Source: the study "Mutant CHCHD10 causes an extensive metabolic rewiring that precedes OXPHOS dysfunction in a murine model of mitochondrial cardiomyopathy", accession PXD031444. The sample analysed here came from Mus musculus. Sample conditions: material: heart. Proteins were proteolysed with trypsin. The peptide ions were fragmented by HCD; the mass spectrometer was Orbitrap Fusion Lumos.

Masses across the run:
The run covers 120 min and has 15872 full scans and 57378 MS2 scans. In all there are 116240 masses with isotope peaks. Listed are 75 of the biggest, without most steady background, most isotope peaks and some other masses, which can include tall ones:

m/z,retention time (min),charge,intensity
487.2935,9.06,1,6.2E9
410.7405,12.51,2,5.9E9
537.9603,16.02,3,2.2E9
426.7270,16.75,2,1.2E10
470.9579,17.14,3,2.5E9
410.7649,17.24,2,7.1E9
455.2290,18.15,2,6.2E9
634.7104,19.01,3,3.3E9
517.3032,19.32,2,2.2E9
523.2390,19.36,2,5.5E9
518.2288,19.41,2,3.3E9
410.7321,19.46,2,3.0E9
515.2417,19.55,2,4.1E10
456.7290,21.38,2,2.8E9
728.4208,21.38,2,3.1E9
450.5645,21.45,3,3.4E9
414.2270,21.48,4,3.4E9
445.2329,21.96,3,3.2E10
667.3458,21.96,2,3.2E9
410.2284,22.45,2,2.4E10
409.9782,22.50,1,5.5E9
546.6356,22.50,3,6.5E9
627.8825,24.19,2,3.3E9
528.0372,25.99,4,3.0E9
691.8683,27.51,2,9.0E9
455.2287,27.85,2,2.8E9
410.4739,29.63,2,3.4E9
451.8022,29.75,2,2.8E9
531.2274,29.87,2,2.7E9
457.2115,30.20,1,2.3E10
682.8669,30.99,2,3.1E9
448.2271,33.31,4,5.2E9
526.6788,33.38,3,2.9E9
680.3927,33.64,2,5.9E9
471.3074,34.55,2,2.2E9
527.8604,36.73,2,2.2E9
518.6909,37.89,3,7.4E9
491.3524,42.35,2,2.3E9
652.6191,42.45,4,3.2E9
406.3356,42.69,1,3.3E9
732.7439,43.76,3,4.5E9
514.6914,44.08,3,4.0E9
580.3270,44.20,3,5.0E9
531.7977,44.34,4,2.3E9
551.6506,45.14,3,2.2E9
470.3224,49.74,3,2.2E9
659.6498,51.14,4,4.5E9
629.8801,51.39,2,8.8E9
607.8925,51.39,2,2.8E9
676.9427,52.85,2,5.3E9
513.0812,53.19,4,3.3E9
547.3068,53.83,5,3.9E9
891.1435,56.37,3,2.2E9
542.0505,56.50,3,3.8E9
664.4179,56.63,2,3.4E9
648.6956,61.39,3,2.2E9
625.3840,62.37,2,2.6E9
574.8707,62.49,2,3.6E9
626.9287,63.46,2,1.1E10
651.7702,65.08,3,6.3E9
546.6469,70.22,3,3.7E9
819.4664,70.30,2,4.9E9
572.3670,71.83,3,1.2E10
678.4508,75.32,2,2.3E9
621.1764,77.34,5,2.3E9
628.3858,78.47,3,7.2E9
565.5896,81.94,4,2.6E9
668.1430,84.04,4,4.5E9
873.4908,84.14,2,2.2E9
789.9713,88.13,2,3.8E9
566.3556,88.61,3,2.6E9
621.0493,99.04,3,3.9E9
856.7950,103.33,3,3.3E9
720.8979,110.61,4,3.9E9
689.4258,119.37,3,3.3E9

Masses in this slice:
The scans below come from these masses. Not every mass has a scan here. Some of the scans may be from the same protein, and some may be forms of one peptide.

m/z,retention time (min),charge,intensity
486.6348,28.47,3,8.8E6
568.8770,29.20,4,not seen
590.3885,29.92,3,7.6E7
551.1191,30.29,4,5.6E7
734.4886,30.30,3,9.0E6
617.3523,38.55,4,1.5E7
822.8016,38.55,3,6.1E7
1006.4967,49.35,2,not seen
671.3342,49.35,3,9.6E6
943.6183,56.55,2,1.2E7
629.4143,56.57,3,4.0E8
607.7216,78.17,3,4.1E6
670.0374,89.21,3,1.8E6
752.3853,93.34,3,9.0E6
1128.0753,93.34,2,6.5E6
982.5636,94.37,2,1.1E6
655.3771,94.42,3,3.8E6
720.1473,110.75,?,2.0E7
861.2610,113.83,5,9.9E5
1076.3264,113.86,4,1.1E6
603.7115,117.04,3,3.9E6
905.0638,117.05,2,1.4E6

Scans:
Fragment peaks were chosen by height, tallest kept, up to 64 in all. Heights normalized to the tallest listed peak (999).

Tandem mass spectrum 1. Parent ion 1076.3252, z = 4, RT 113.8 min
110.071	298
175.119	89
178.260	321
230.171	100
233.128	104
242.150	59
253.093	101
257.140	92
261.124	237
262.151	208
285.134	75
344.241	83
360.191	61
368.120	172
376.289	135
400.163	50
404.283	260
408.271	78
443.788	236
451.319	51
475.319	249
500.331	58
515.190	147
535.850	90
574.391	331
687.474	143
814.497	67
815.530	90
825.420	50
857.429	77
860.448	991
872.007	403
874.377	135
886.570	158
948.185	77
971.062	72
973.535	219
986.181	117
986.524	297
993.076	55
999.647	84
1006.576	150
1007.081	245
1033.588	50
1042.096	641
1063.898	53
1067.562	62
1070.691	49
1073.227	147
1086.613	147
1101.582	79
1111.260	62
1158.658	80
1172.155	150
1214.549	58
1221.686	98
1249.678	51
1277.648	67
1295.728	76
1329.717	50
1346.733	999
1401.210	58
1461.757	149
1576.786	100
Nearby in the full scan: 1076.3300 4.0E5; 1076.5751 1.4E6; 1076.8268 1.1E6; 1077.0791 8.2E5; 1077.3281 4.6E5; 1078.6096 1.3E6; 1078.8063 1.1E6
Assignment: (+304.21)-VAVLQALASTVNRDPTAAPYVFHDDPYLIPTSALESR
ID confidence: high, 99%
Peak annotations: y12 at 1346.733, y8 at 860.448, b18(2+) at 1042.096, b14(2+) at 872.007, b3 at 574.391, imm(H) at 110.071, b25(3+) M+1 at 986.524, b1 at 404.283, b2 at 475.319, b17(2+) M+1 at 1007.081, int. PY at 261.124, y9 at 973.535, y2 at 262.151, int. HDD at 368.120, b6 at 886.570, b17(2+) at 1006.576, b20(2+) at 1172.155, y13 at 1461.757, y10 at 1086.613, int. FHDD at 515.190, b4 at 687.474, a1 at 376.289, b25(3+) at 986.181, int. PY-CO at 233.128, int. HD at 253.093, y14 at 1576.786, b21(2+) at 1221.686, int. FH-CO at 257.140, b5 at 815.530, y1 at 175.119, b7 at 999.647, y15(2+) at 857.429, int. FH at 285.134, b16(2+) at 971.062, b13(2+) at 814.497, int. PYV at 360.191, int. LQ at 242.150, y11 at 1249.678, int. FHD at 400.163, b18-NH3(2+) at 1033.588, y12-NH3 at 1329.717, b8 at 1070.691

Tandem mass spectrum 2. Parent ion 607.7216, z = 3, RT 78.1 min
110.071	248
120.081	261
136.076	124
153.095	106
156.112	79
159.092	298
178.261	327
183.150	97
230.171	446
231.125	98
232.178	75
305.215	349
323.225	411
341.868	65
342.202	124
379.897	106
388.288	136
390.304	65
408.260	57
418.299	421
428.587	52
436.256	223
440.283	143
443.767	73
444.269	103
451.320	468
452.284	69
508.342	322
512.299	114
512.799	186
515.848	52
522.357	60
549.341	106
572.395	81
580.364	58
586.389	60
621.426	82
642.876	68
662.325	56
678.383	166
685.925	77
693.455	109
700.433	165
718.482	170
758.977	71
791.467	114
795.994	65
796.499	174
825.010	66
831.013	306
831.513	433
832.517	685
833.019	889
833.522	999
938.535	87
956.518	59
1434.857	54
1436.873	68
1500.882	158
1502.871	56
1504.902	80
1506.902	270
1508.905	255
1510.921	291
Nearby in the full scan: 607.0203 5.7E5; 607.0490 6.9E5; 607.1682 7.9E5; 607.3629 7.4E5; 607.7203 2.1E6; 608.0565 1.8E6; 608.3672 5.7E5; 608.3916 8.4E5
Assignment: (+304.21)-MLELFK(+304.21)K(+304.21)
ID confidence: fairly high, 90%
Peak annotations: y1 at 451.320, tag ion at 305.215, imm(F) at 120.081, b1 at 436.256, b3 at 678.383, b4 at 791.467, y6(2+) at 693.455, b2 at 549.341, b5 at 938.535, y4(2+) at 572.395, b6(2+) at 685.925, a1 at 408.260, y3(2+) at 515.848

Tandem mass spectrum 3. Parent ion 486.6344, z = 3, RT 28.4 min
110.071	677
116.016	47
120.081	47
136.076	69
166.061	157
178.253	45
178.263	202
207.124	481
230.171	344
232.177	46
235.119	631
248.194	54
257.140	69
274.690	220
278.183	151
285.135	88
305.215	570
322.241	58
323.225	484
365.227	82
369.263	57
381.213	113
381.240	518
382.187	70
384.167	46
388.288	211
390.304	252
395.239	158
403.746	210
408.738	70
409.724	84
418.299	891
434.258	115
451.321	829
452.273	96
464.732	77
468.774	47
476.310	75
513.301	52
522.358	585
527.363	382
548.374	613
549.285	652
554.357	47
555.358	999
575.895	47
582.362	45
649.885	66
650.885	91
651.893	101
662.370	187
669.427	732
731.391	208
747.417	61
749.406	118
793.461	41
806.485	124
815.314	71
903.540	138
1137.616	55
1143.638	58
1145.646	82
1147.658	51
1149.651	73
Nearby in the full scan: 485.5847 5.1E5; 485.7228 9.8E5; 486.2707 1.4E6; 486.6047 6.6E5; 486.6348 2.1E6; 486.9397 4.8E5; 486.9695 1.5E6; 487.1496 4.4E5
Assignment: (+304.21)-LHPHFAK(+304.21)
ID confidence: high, 99%
Peak annotations: b2 at 555.358, b1 at 418.299, y1 at 451.321, y3 at 669.427, imm(H) at 110.071, int. HP at 235.119, y2 at 522.358, tag ion at 305.215, int. HP-CO at 207.124, a2 at 527.363, a1 at 390.304, y4(2+) at 403.746, b4(2+) at 395.239, b2(2+) at 278.183, y5 at 903.540, y4 at 806.485, y5(2+) at 452.273, int. HF at 285.135, int. PHF at 382.187, int. HF-CO at 257.140, imm(F) at 120.081, b5(2+) at 468.774

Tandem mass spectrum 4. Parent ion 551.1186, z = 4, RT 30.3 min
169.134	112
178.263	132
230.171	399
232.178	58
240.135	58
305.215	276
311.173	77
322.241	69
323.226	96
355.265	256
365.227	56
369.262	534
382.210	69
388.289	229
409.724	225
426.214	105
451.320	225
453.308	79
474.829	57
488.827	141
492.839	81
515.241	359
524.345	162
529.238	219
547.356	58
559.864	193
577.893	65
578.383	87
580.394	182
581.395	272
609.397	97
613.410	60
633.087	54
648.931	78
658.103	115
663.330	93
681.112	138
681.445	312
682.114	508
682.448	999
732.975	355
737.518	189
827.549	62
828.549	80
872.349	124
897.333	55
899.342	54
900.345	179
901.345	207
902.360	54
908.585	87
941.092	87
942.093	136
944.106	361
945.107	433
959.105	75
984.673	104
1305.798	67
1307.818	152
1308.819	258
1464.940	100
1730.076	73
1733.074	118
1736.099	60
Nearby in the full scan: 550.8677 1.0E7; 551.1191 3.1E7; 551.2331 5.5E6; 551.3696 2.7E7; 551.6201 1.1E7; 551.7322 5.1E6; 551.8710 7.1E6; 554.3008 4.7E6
Assignment: (+304.21)-K(+304.21)PAAAAVTK(+304.21)K(+304.21)
ID confidence: high, 99%
Peak annotations: b1(2+) at 369.262, y9(2+) at 732.975, tag ion at 305.215, y1 at 451.320, b6(2+) at 559.864, b1 at 737.518, b5(2+) at 524.345, b4(2+) at 488.827, y3 at 984.673, y9 at 1464.940, b7(2+) at 609.397, y3(2+) at 492.839, b3(2+) at 453.308, y7(2+) at 648.931, int. PAAA at 311.173, int. PAAAA at 382.210, y5(2+) at 577.893, y6(2+) at 613.410, int. PAA at 240.135

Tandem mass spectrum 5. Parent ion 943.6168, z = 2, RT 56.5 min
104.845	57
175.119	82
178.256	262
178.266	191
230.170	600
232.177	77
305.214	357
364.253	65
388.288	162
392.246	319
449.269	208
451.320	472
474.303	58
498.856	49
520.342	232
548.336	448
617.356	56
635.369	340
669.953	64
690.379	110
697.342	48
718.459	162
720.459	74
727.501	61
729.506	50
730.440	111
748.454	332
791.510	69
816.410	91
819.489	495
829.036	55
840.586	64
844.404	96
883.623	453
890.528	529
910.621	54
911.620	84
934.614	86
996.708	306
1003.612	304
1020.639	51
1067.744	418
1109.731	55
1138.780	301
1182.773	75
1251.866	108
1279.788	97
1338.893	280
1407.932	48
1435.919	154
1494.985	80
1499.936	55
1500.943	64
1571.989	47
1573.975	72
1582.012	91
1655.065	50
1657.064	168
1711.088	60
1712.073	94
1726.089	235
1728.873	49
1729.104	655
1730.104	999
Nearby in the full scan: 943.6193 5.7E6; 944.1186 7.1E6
Assignment: (+304.21)-SGVSLAALK(+304.21)K(+304.21)
ID confidence: high, 99%
Peak annotations: b7 at 890.528, b6 at 819.489, y1 at 451.320, y2 at 883.623, b3 at 548.336, y4 at 1067.744, tag ion at 305.214, b4 at 635.369, b5 at 748.454, b1 at 392.246, y3 at 996.708, b8 at 1003.612, y5 at 1138.780, y7 at 1338.893, a3 at 520.342, b2 at 449.269, b9(2+) at 718.459, b9 at 1435.919, b5-H2O at 730.440, y6 at 1251.866, precursor-H2O(2+) at 934.614, y9 at 1494.985, a5 at 720.459, a1 at 364.253, y7(2+) at 669.953, b4-H2O at 617.356

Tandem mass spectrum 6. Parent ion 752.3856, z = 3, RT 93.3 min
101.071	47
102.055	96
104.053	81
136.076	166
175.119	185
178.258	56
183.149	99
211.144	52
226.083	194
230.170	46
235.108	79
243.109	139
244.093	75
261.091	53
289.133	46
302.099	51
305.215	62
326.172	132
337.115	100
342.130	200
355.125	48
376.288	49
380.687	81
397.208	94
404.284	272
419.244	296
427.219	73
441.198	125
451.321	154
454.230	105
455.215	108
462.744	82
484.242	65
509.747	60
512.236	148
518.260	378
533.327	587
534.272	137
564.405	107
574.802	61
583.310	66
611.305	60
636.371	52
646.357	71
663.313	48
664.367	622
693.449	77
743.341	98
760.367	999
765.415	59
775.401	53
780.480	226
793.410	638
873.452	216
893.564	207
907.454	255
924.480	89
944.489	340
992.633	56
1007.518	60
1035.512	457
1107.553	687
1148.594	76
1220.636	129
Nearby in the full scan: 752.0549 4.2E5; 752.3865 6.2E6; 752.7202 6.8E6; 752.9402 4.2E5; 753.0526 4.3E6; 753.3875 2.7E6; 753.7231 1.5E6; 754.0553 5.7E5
Assignment: (+304.21)-VEMENQIYAIPEDIMR
ID confidence: high, 99%
Peak annotations: y6 at 760.367, y9 at 1107.553, b4 at 793.410, b3 at 664.367, b2 at 533.327, b6 at 1035.512, y8 at 944.489, y3 at 419.244, b1 at 404.284, b5 at 907.454, y7 at 873.452, int. PED at 342.130, int. EN-H2O at 226.083, y1 at 175.119, imm(Y) at 136.076, int. NQ at 243.109, y4 at 534.272, y10 at 1220.636, int. IPED at 455.215, int. IP-CO at 183.149, y6-NH3 at 743.341, imm(E) at 102.055, y6(2+) at 380.687, imm(M) at 104.053, int. YA at 235.108, b7 at 1148.594, int. EN at 244.093, b3-H2O at 646.357, tag ion at 305.215, a6 at 1007.518, a4 at 765.415, b4-H2O at 775.401, int. EM at 261.091, int. IP at 211.144, a3 at 636.371, a1 at 376.288, y5 at 663.313, imm(Q) at 101.071, y2-NH3 at 289.133

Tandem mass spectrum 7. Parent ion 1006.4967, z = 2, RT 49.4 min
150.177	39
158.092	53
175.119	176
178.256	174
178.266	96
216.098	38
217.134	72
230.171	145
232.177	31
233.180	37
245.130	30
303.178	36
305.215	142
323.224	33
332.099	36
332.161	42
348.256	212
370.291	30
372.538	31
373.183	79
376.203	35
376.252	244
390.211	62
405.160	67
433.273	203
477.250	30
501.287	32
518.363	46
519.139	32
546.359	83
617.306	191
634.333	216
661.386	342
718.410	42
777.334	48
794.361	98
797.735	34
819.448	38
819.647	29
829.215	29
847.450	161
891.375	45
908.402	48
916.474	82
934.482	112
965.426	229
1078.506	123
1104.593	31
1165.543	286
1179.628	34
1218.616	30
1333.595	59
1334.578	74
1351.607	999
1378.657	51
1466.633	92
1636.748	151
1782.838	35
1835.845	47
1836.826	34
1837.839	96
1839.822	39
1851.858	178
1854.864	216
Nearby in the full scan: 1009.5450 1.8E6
Assignment: (+304.21)-AGIDGESIGNC(+57.02)PFSQR
ID confidence: high, 99%
Peak annotations: y12 at 1351.607, b4 at 661.386, y10 at 1165.543, b1 at 376.252, y8 at 965.426, y5 at 634.333, a1 at 348.256, b2 at 433.273, y5-NH3 at 617.306, y1 at 175.119, b6 at 847.450, y15 at 1636.748, tag ion at 305.215, y9 at 1078.506, b7 at 934.482, y6 at 794.361, y13 at 1466.633, b3 at 546.359, b7-H2O at 916.474, y3-NH3 at 373.183, y12-NH3 at 1334.578, int. PF-CO at 217.134, int. C(+57.02)PF at 405.160, y3 at 390.211, y12-H2O at 1333.595, y1-NH3 at 158.092, b11 at 1378.657, y7 at 908.402, y6-NH3 at 777.334, a3 at 518.363, y7-NH3 at 891.375, int. PFS at 332.161, b5 at 718.410, int. SQ at 216.098, a6 at 819.448, y2 at 303.178, b9 at 1104.593, int. PF at 245.130

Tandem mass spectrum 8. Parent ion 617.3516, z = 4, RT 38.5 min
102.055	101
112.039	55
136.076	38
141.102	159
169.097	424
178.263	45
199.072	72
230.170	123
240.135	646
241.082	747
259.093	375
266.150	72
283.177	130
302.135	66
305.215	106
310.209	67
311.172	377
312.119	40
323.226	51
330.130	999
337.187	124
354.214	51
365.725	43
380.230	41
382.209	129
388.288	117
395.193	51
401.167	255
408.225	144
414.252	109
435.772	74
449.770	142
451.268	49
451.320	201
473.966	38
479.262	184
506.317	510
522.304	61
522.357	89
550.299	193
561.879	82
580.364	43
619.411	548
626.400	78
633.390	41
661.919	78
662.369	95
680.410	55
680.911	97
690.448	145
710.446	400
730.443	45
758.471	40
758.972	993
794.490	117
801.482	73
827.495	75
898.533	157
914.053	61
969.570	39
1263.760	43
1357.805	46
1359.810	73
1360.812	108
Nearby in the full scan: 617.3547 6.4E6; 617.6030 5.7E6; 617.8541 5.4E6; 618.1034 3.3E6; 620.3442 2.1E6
Assignment: (+42.01)-SEAAPAAPAAAPPAEK(+304.21)APAK(+304.21)
ID confidence: high, 99%
Peak annotations: b3 at 330.130, y9(2+) at 758.972, b2-H2O at 241.082, int. AAP at 240.135, y3 at 619.411, y9(3+) at 506.317, int. AP at 169.097, y8(2+) at 710.446, int. AAPA at 311.172, b2 at 259.093, b4 at 401.167, y1 at 451.320, int. PAAPAA at 479.262, int. AP-CO at 141.102, int. PPAEK(+304.21)A at 898.533, y4 at 690.448, int. PAAPA at 408.225, int. PAAP at 337.187, y10(2+) at 794.490, tag ion at 305.215, a1 at 102.055, y2 at 522.357, y5(2+) at 561.879, y6(2+) at 626.400, y7(2+) at 661.919, int. PPAEK(+304.21) at 827.495, int. PAEK(+304.21)A at 801.482, int. APP at 266.150, y3(2+) at 310.209, a3 at 302.135, y13(2+) at 914.053, int. PPAE at 395.193, int. PAEK(+304.21) at 730.443, y14(3+) at 633.390, b3-H2O at 312.119, y8(3+) at 473.966

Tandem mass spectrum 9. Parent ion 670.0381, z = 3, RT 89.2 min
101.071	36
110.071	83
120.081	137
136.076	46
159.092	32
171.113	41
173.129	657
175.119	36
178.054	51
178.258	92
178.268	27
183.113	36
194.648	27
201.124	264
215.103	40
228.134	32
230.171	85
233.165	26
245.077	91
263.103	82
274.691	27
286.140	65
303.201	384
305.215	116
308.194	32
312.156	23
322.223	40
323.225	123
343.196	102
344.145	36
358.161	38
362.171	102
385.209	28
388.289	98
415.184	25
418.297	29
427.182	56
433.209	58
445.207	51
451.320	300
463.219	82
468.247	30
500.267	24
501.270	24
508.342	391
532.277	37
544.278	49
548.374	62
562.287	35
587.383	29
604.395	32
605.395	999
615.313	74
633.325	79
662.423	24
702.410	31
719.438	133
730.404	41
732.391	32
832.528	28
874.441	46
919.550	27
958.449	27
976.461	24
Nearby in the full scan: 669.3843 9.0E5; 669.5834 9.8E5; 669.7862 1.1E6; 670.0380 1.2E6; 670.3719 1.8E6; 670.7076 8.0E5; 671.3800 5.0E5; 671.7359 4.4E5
Assignment: TVFDVAVDELSLNPGK(+304.21)
ID confidence: high, 99%
Peak annotations: y3 at 605.395, a2 at 173.129, y2 at 508.342, y3(2+) at 303.201, y1 at 451.320, b2 at 201.124, imm(F) at 120.081, y4 at 719.438, tag ion at 305.215, int. VFD at 362.171, int. DE at 245.077, int. FD at 263.103, b4 at 463.219, b6 at 633.325, b6-H2O at 615.313, int. DVA at 286.140, int. FDVA at 433.209, b4-H2O at 445.207, b5-H2O at 544.278, int. VA at 171.113, int. DV at 215.103, int. DEL at 358.161, b2-H2O at 183.113, int. VDE at 344.145, b5 at 562.287, b7 at 732.391, int. LN at 228.134, y4-NH3 at 702.410, y3-H2O at 587.383, int. DVAV at 385.209, y5 at 832.528, b9-H2O at 958.449, y6 at 919.550, int. AVDE at 415.184, b9 at 976.461

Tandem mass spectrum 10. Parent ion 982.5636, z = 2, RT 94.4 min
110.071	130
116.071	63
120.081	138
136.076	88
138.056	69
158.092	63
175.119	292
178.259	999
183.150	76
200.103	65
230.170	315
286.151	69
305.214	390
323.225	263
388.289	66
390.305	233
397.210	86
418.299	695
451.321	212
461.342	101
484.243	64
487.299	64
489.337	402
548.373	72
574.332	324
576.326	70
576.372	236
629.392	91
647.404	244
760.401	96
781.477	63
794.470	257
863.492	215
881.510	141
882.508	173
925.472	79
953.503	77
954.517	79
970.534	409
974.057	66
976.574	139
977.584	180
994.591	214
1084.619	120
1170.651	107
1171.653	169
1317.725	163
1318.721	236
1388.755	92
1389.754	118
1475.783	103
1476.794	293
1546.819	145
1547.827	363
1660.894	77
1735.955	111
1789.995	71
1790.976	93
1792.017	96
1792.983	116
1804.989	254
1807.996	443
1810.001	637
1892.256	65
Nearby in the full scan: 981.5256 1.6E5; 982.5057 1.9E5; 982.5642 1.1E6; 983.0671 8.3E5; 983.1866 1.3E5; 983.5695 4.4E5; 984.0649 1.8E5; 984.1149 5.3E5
Assignment: (+304.21)-LASAFSLPIGESLAQR
ID confidence: high, 99%
Peak annotations: b1 at 418.299, y9 at 970.534, b2 at 489.337, tag ion at 305.214, y5 at 574.332, y1 at 175.119, b5 at 794.470, b4 at 647.404, b3 at 576.372, y12 M+1 at 1318.721, a1 at 390.305, b6-H2O at 863.492, b7 at 994.591, y12 at 1317.725, y15 at 1546.819, b6 at 881.510, b7-H2O at 976.574, imm(F) at 120.081, y13 M+1 at 1389.754, y11 at 1170.651, y14 at 1475.783, a2 at 461.342, y7 at 760.401, y13 at 1388.755, b4-H2O at 629.392, int. PIGE at 397.210, y9-NH3 at 953.503, a3 at 548.373, b15 at 1789.995, y2-NH3 at 286.151, precursor-NH3(2+) at 974.057, int. AQ at 200.103, int. PIGES at 484.243, y4 at 487.299, y1-NH3 at 158.092

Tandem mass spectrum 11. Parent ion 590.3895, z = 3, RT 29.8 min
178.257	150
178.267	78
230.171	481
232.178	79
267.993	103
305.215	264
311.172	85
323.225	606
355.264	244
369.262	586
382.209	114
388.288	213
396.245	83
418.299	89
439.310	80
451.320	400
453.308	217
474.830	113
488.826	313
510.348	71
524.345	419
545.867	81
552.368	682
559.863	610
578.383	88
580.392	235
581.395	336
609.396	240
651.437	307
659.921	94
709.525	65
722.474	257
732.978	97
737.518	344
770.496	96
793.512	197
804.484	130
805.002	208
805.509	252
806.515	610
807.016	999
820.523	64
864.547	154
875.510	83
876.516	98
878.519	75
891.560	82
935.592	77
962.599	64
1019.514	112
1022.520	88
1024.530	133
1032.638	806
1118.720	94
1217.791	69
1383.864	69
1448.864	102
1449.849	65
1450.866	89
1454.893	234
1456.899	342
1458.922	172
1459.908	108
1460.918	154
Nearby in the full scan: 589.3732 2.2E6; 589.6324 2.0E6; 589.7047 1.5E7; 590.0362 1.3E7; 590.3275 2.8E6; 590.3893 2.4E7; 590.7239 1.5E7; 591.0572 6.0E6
Against scan 4, this peptide measures about 432.30 Da lighter. Shared peaks include scan 4's b1, b1(2+), b3(2+), b4(2+), b5(2+), b6(2+), b7(2+) and y1. Shifted by that mass: scan 4's y3 to 552.368 (y2 here), y9 to 1032.638 (y8 here).
Assignment: (+304.21)-K(+304.21)PAAAAVTK(+304.21)
ID confidence: high, 99%
Peak annotations: y8 at 1032.638, y2 at 552.368, b6(2+) at 559.863, b1(2+) at 369.262, b5(2+) at 524.345, y1 at 451.320, b1 at 737.518, b4(2+) at 488.826, y3 at 651.437, tag ion at 305.215, y4 at 722.474, b7(2+) at 609.396, b3(2+) at 453.308, y5 at 793.512, y6 at 864.547, int. PAAAA at 382.209, b6 at 1118.720, b8(2+) at 659.921, int. PAAA at 311.172, y7 at 935.592, b7 at 1217.791, a1 at 709.525

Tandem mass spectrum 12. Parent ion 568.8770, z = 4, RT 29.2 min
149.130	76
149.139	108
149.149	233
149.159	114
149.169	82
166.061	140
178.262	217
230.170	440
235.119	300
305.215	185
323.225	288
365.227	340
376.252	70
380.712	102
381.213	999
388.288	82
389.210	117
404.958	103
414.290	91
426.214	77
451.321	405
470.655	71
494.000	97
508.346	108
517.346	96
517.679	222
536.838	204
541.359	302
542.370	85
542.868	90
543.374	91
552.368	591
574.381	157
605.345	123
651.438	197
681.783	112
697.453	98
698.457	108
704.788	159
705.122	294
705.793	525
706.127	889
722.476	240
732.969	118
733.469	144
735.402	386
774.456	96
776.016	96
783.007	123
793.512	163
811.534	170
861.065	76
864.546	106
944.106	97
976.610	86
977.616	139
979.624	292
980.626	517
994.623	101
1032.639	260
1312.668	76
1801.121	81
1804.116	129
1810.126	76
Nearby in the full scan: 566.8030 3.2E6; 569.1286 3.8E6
Relative to scan 11, this peptide measures about 503.33 Da heavier. The peaks in common include scan 11's y1, y2, y3, y4, y5, y6 and y8. Shifted by that mass, divided by the ion's charge: that scan's b5(2+) to 776.016 (b7(2+) here), b6(2+) to 811.534 (b8(2+) here), b7(2+) to 861.065 (b9(2+) here).
Assignment: (+304.21)-AK(+304.21)K(+304.21)PAAAAVTK(+304.21)
ID confidence: high, 99%
Peak annotations: y2 at 552.368, y1 at 451.321, b8(3+) at 541.359, y8 at 1032.639, y4 at 722.476, b7(3+) at 517.679, y3 at 651.438, tag ion at 305.215, b8(2+) at 811.534, y5 at 793.512, b9(3+) at 574.381, y9(2+) M+1 at 733.469, y9(2+) at 732.969, y6 at 864.546, b6(3+) at 494.000, b7(2+) at 776.016, b3(3+) at 414.290, b9(2+) at 861.065, b1 at 376.252

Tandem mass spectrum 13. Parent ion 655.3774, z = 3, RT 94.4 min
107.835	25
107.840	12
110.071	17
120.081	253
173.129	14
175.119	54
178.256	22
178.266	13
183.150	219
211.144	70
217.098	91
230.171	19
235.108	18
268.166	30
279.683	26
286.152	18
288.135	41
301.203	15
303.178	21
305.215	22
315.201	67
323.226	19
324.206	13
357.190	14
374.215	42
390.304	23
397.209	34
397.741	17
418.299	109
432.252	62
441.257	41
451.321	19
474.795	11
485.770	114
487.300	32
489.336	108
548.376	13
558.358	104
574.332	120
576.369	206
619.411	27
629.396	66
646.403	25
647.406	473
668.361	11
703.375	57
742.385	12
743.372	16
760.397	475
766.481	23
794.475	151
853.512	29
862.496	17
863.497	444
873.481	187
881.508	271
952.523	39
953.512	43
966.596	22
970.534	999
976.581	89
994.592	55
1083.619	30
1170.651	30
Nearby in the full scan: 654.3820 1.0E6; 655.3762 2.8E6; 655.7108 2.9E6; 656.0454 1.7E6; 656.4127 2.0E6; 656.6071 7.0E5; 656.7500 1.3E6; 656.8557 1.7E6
The same neutral mass as scan 10, at another charge and at about the same time. Recurring here: that scan's b6, b7, y1, y4, y5, y7, y9 and y11.
Assignment: (+304.21)-LASAFSLPIGESLAQR
ID confidence: high, 99%
Peak annotations: y9 at 970.534, y7 at 760.397, b4 at 647.406, b6-H2O at 863.497, b6 at 881.508, imm(F) at 120.081, int. LP-CO at 183.150, b3 at 576.369, y8 at 873.481, b5 at 794.475, y5 at 574.332, y9(2+) at 485.770, b1 at 418.299, b2 at 489.336, b3-H2O at 558.358, int. FS-H2O at 217.098, b7-H2O at 976.581, int. LP at 211.144, b4-H2O at 629.396, y6 at 703.375, b7 at 994.592, y1 at 175.119, y9-NH3 at 953.512, y3 at 374.215, y9-H2O at 952.523, int. PIGE at 397.209, y4 at 487.300, int. PIG at 268.166, y10 at 1083.619, y11 at 1170.651, a6 at 853.512, a4 at 619.411, a1 at 390.304, a5 at 766.481, tag ion at 305.215, a7 at 966.596, y2 at 303.178, int. FS at 235.108, y2-NH3 at 286.152, y7-NH3 at 743.372, y3-NH3 at 357.190, a3 at 548.376, y7-H2O at 742.385

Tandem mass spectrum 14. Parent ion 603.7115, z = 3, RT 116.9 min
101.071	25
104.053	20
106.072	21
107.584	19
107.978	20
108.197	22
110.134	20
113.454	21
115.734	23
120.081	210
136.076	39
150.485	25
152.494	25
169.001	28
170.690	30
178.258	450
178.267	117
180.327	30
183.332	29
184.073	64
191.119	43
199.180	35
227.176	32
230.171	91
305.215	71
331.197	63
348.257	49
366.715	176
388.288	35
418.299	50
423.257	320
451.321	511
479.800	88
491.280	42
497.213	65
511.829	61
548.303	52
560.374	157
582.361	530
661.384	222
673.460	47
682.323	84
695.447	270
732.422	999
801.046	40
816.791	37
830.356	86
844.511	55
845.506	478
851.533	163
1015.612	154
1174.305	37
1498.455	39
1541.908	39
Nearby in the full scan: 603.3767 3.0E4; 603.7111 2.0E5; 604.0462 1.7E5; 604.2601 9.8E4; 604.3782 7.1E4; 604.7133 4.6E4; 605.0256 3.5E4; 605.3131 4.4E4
Assignment: (+304.21)-ADGLAILGVLMK(+304.21)
ID confidence: high, 99%
Peak annotations: b5 at 732.422, y2 at 582.361, y1 at 451.321, b6 at 845.506, y3 at 695.447, b4 at 661.384, y5 at 851.533, b8 at 1015.612, tag ion at 305.215, b3 at 548.303, a1 at 348.257, b2 at 491.280, int. IL-CO at 199.180, int. IL at 227.176, imm(M) at 104.053

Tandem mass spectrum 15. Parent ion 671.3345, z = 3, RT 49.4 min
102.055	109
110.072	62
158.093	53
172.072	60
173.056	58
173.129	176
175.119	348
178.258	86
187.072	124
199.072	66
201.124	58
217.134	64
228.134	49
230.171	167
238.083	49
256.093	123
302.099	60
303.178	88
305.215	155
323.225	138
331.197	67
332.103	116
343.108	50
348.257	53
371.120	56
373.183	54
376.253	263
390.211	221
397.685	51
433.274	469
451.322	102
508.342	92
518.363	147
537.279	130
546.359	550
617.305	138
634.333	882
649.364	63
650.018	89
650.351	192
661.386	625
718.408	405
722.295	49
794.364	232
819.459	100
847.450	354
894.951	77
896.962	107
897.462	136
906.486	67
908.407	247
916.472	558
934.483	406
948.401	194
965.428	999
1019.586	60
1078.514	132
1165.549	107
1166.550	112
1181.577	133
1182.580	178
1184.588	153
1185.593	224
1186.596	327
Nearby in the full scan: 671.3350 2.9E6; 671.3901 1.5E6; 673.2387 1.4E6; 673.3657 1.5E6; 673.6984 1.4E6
The same neutral mass as scan 7, in a different charge state and at about the same time. Shared peaks include scan 7's y2, y3, y5, y6, y7, y8, y9 and y10.
Assignment: (+304.21)-AGIDGESIGNC(+57.02)PFSQR
ID confidence: high, 99%
Peak annotations: y8 at 965.428, y5 at 634.333, b4 at 661.386, b7-H2O at 916.472, b3 at 546.359, b2 at 433.274, b7 at 934.483, b5 at 718.408, b6 at 847.450, y1 at 175.119, b1 at 376.253, y7 at 908.407, y6 at 794.364, y3 at 390.211, y8-NH3 at 948.401, int. SI-CO at 173.129, tag ion at 305.215, a3 at 518.363, y5-NH3 at 617.305, y9 at 1078.514, y4 at 537.279, int. GE at 187.072, int. GNC(+57.02) at 332.103, y10 M+1 at 1166.550, imm(E) at 102.055, y10 at 1165.549, a6 at 819.459, y2 at 303.178, a7 at 906.486, int. GN at 172.072, int. DGE at 302.099, int. SI at 201.124, int. DG at 173.056, y3-NH3 at 373.183, y1-NH3 at 158.093, a1 at 348.257, y6(2+) at 397.685

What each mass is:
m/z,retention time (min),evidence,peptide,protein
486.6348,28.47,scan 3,(+304.21)-LHPHFAK(+304.21),Hk2
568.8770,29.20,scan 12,(+304.21)-AK(+304.21)K(+304.21)PAAAAVTK(+304.21),H1-2
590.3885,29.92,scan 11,(+304.21)-K(+304.21)PAAAAVTK(+304.21),H1-2
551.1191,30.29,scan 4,(+304.21)-K(+304.21)PAAAAVTK(+304.21)K(+304.21),H1-2
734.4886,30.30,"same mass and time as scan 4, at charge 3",(+304.21)-K(+304.21)PAAAAVTK(+304.21)K(+304.21),H1-2
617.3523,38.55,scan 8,(+42.01)-SEAAPAAPAAAPPAEK(+304.21)APAK(+304.21),H1-2
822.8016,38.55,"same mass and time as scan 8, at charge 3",(+42.01)-SEAAPAAPAAAPPAEK(+304.21)APAK(+304.21),H1-2
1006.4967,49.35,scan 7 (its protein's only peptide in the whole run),(+304.21)-AGIDGESIGNC(+57.02)PFSQR,Clic5 (rests on one peptide)
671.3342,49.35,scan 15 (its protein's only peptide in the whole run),(+304.21)-AGIDGESIGNC(+57.02)PFSQR,Clic5 (rests on one peptide)
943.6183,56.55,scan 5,(+304.21)-SGVSLAALK(+304.21)K(+304.21),H1-2 (or a close relative)
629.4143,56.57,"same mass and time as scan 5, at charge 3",(+304.21)-SGVSLAALK(+304.21)K(+304.21),H1-2 (or a close relative)
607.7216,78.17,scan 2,(+304.21)-MLELFK(+304.21)K(+304.21),Ptcd3
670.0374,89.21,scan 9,TVFDVAVDELSLNPGK(+304.21),Hk2
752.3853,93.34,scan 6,(+304.21)-VEMENQIYAIPEDIMR,Hk2
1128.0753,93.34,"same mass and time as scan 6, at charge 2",(+304.21)-VEMENQIYAIPEDIMR,Hk2
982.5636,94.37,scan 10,(+304.21)-LASAFSLPIGESLAQR,Ptcd3
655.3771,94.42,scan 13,(+304.21)-LASAFSLPIGESLAQR,Ptcd3
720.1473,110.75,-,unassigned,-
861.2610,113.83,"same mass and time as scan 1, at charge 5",(+304.21)-VAVLQALASTVNRDPTAAPYVFHDDPYLIPTSALESR,Ptcd3
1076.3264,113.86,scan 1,(+304.21)-VAVLQALASTVNRDPTAAPYVFHDDPYLIPTSALESR,Ptcd3
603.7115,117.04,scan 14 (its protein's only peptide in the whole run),(+304.21)-ADGLAILGVLMK(+304.21),Ca1 (rests on one peptide)
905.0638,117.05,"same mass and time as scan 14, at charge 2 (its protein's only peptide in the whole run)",(+304.21)-ADGLAILGVLMK(+304.21),Ca1 (rests on one peptide)

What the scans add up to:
- Scans 1, 2, 10 and 13: 3 peptides of Small ribosomal subunit protein mS39 (Ptcd3, Q14C51). These scans cover residues 69-105, 595-601 and 633-648 of its 685 residues.
- Scans 3, 6 and 9: 3 peptides of Hexokinase-2 (Hk2, O08528). These scans cover residues 105-120, 723-738 and 867-873 of its 917 residues.
- Scans 4, 5, 8, 11 and 12: 5 peptides of Histone H1.2 (H1-2, P15864). These scans cover residues 2-21, 55-64 and 158-169 of its 212 residues. 1 of the peptides could also come from a close relative.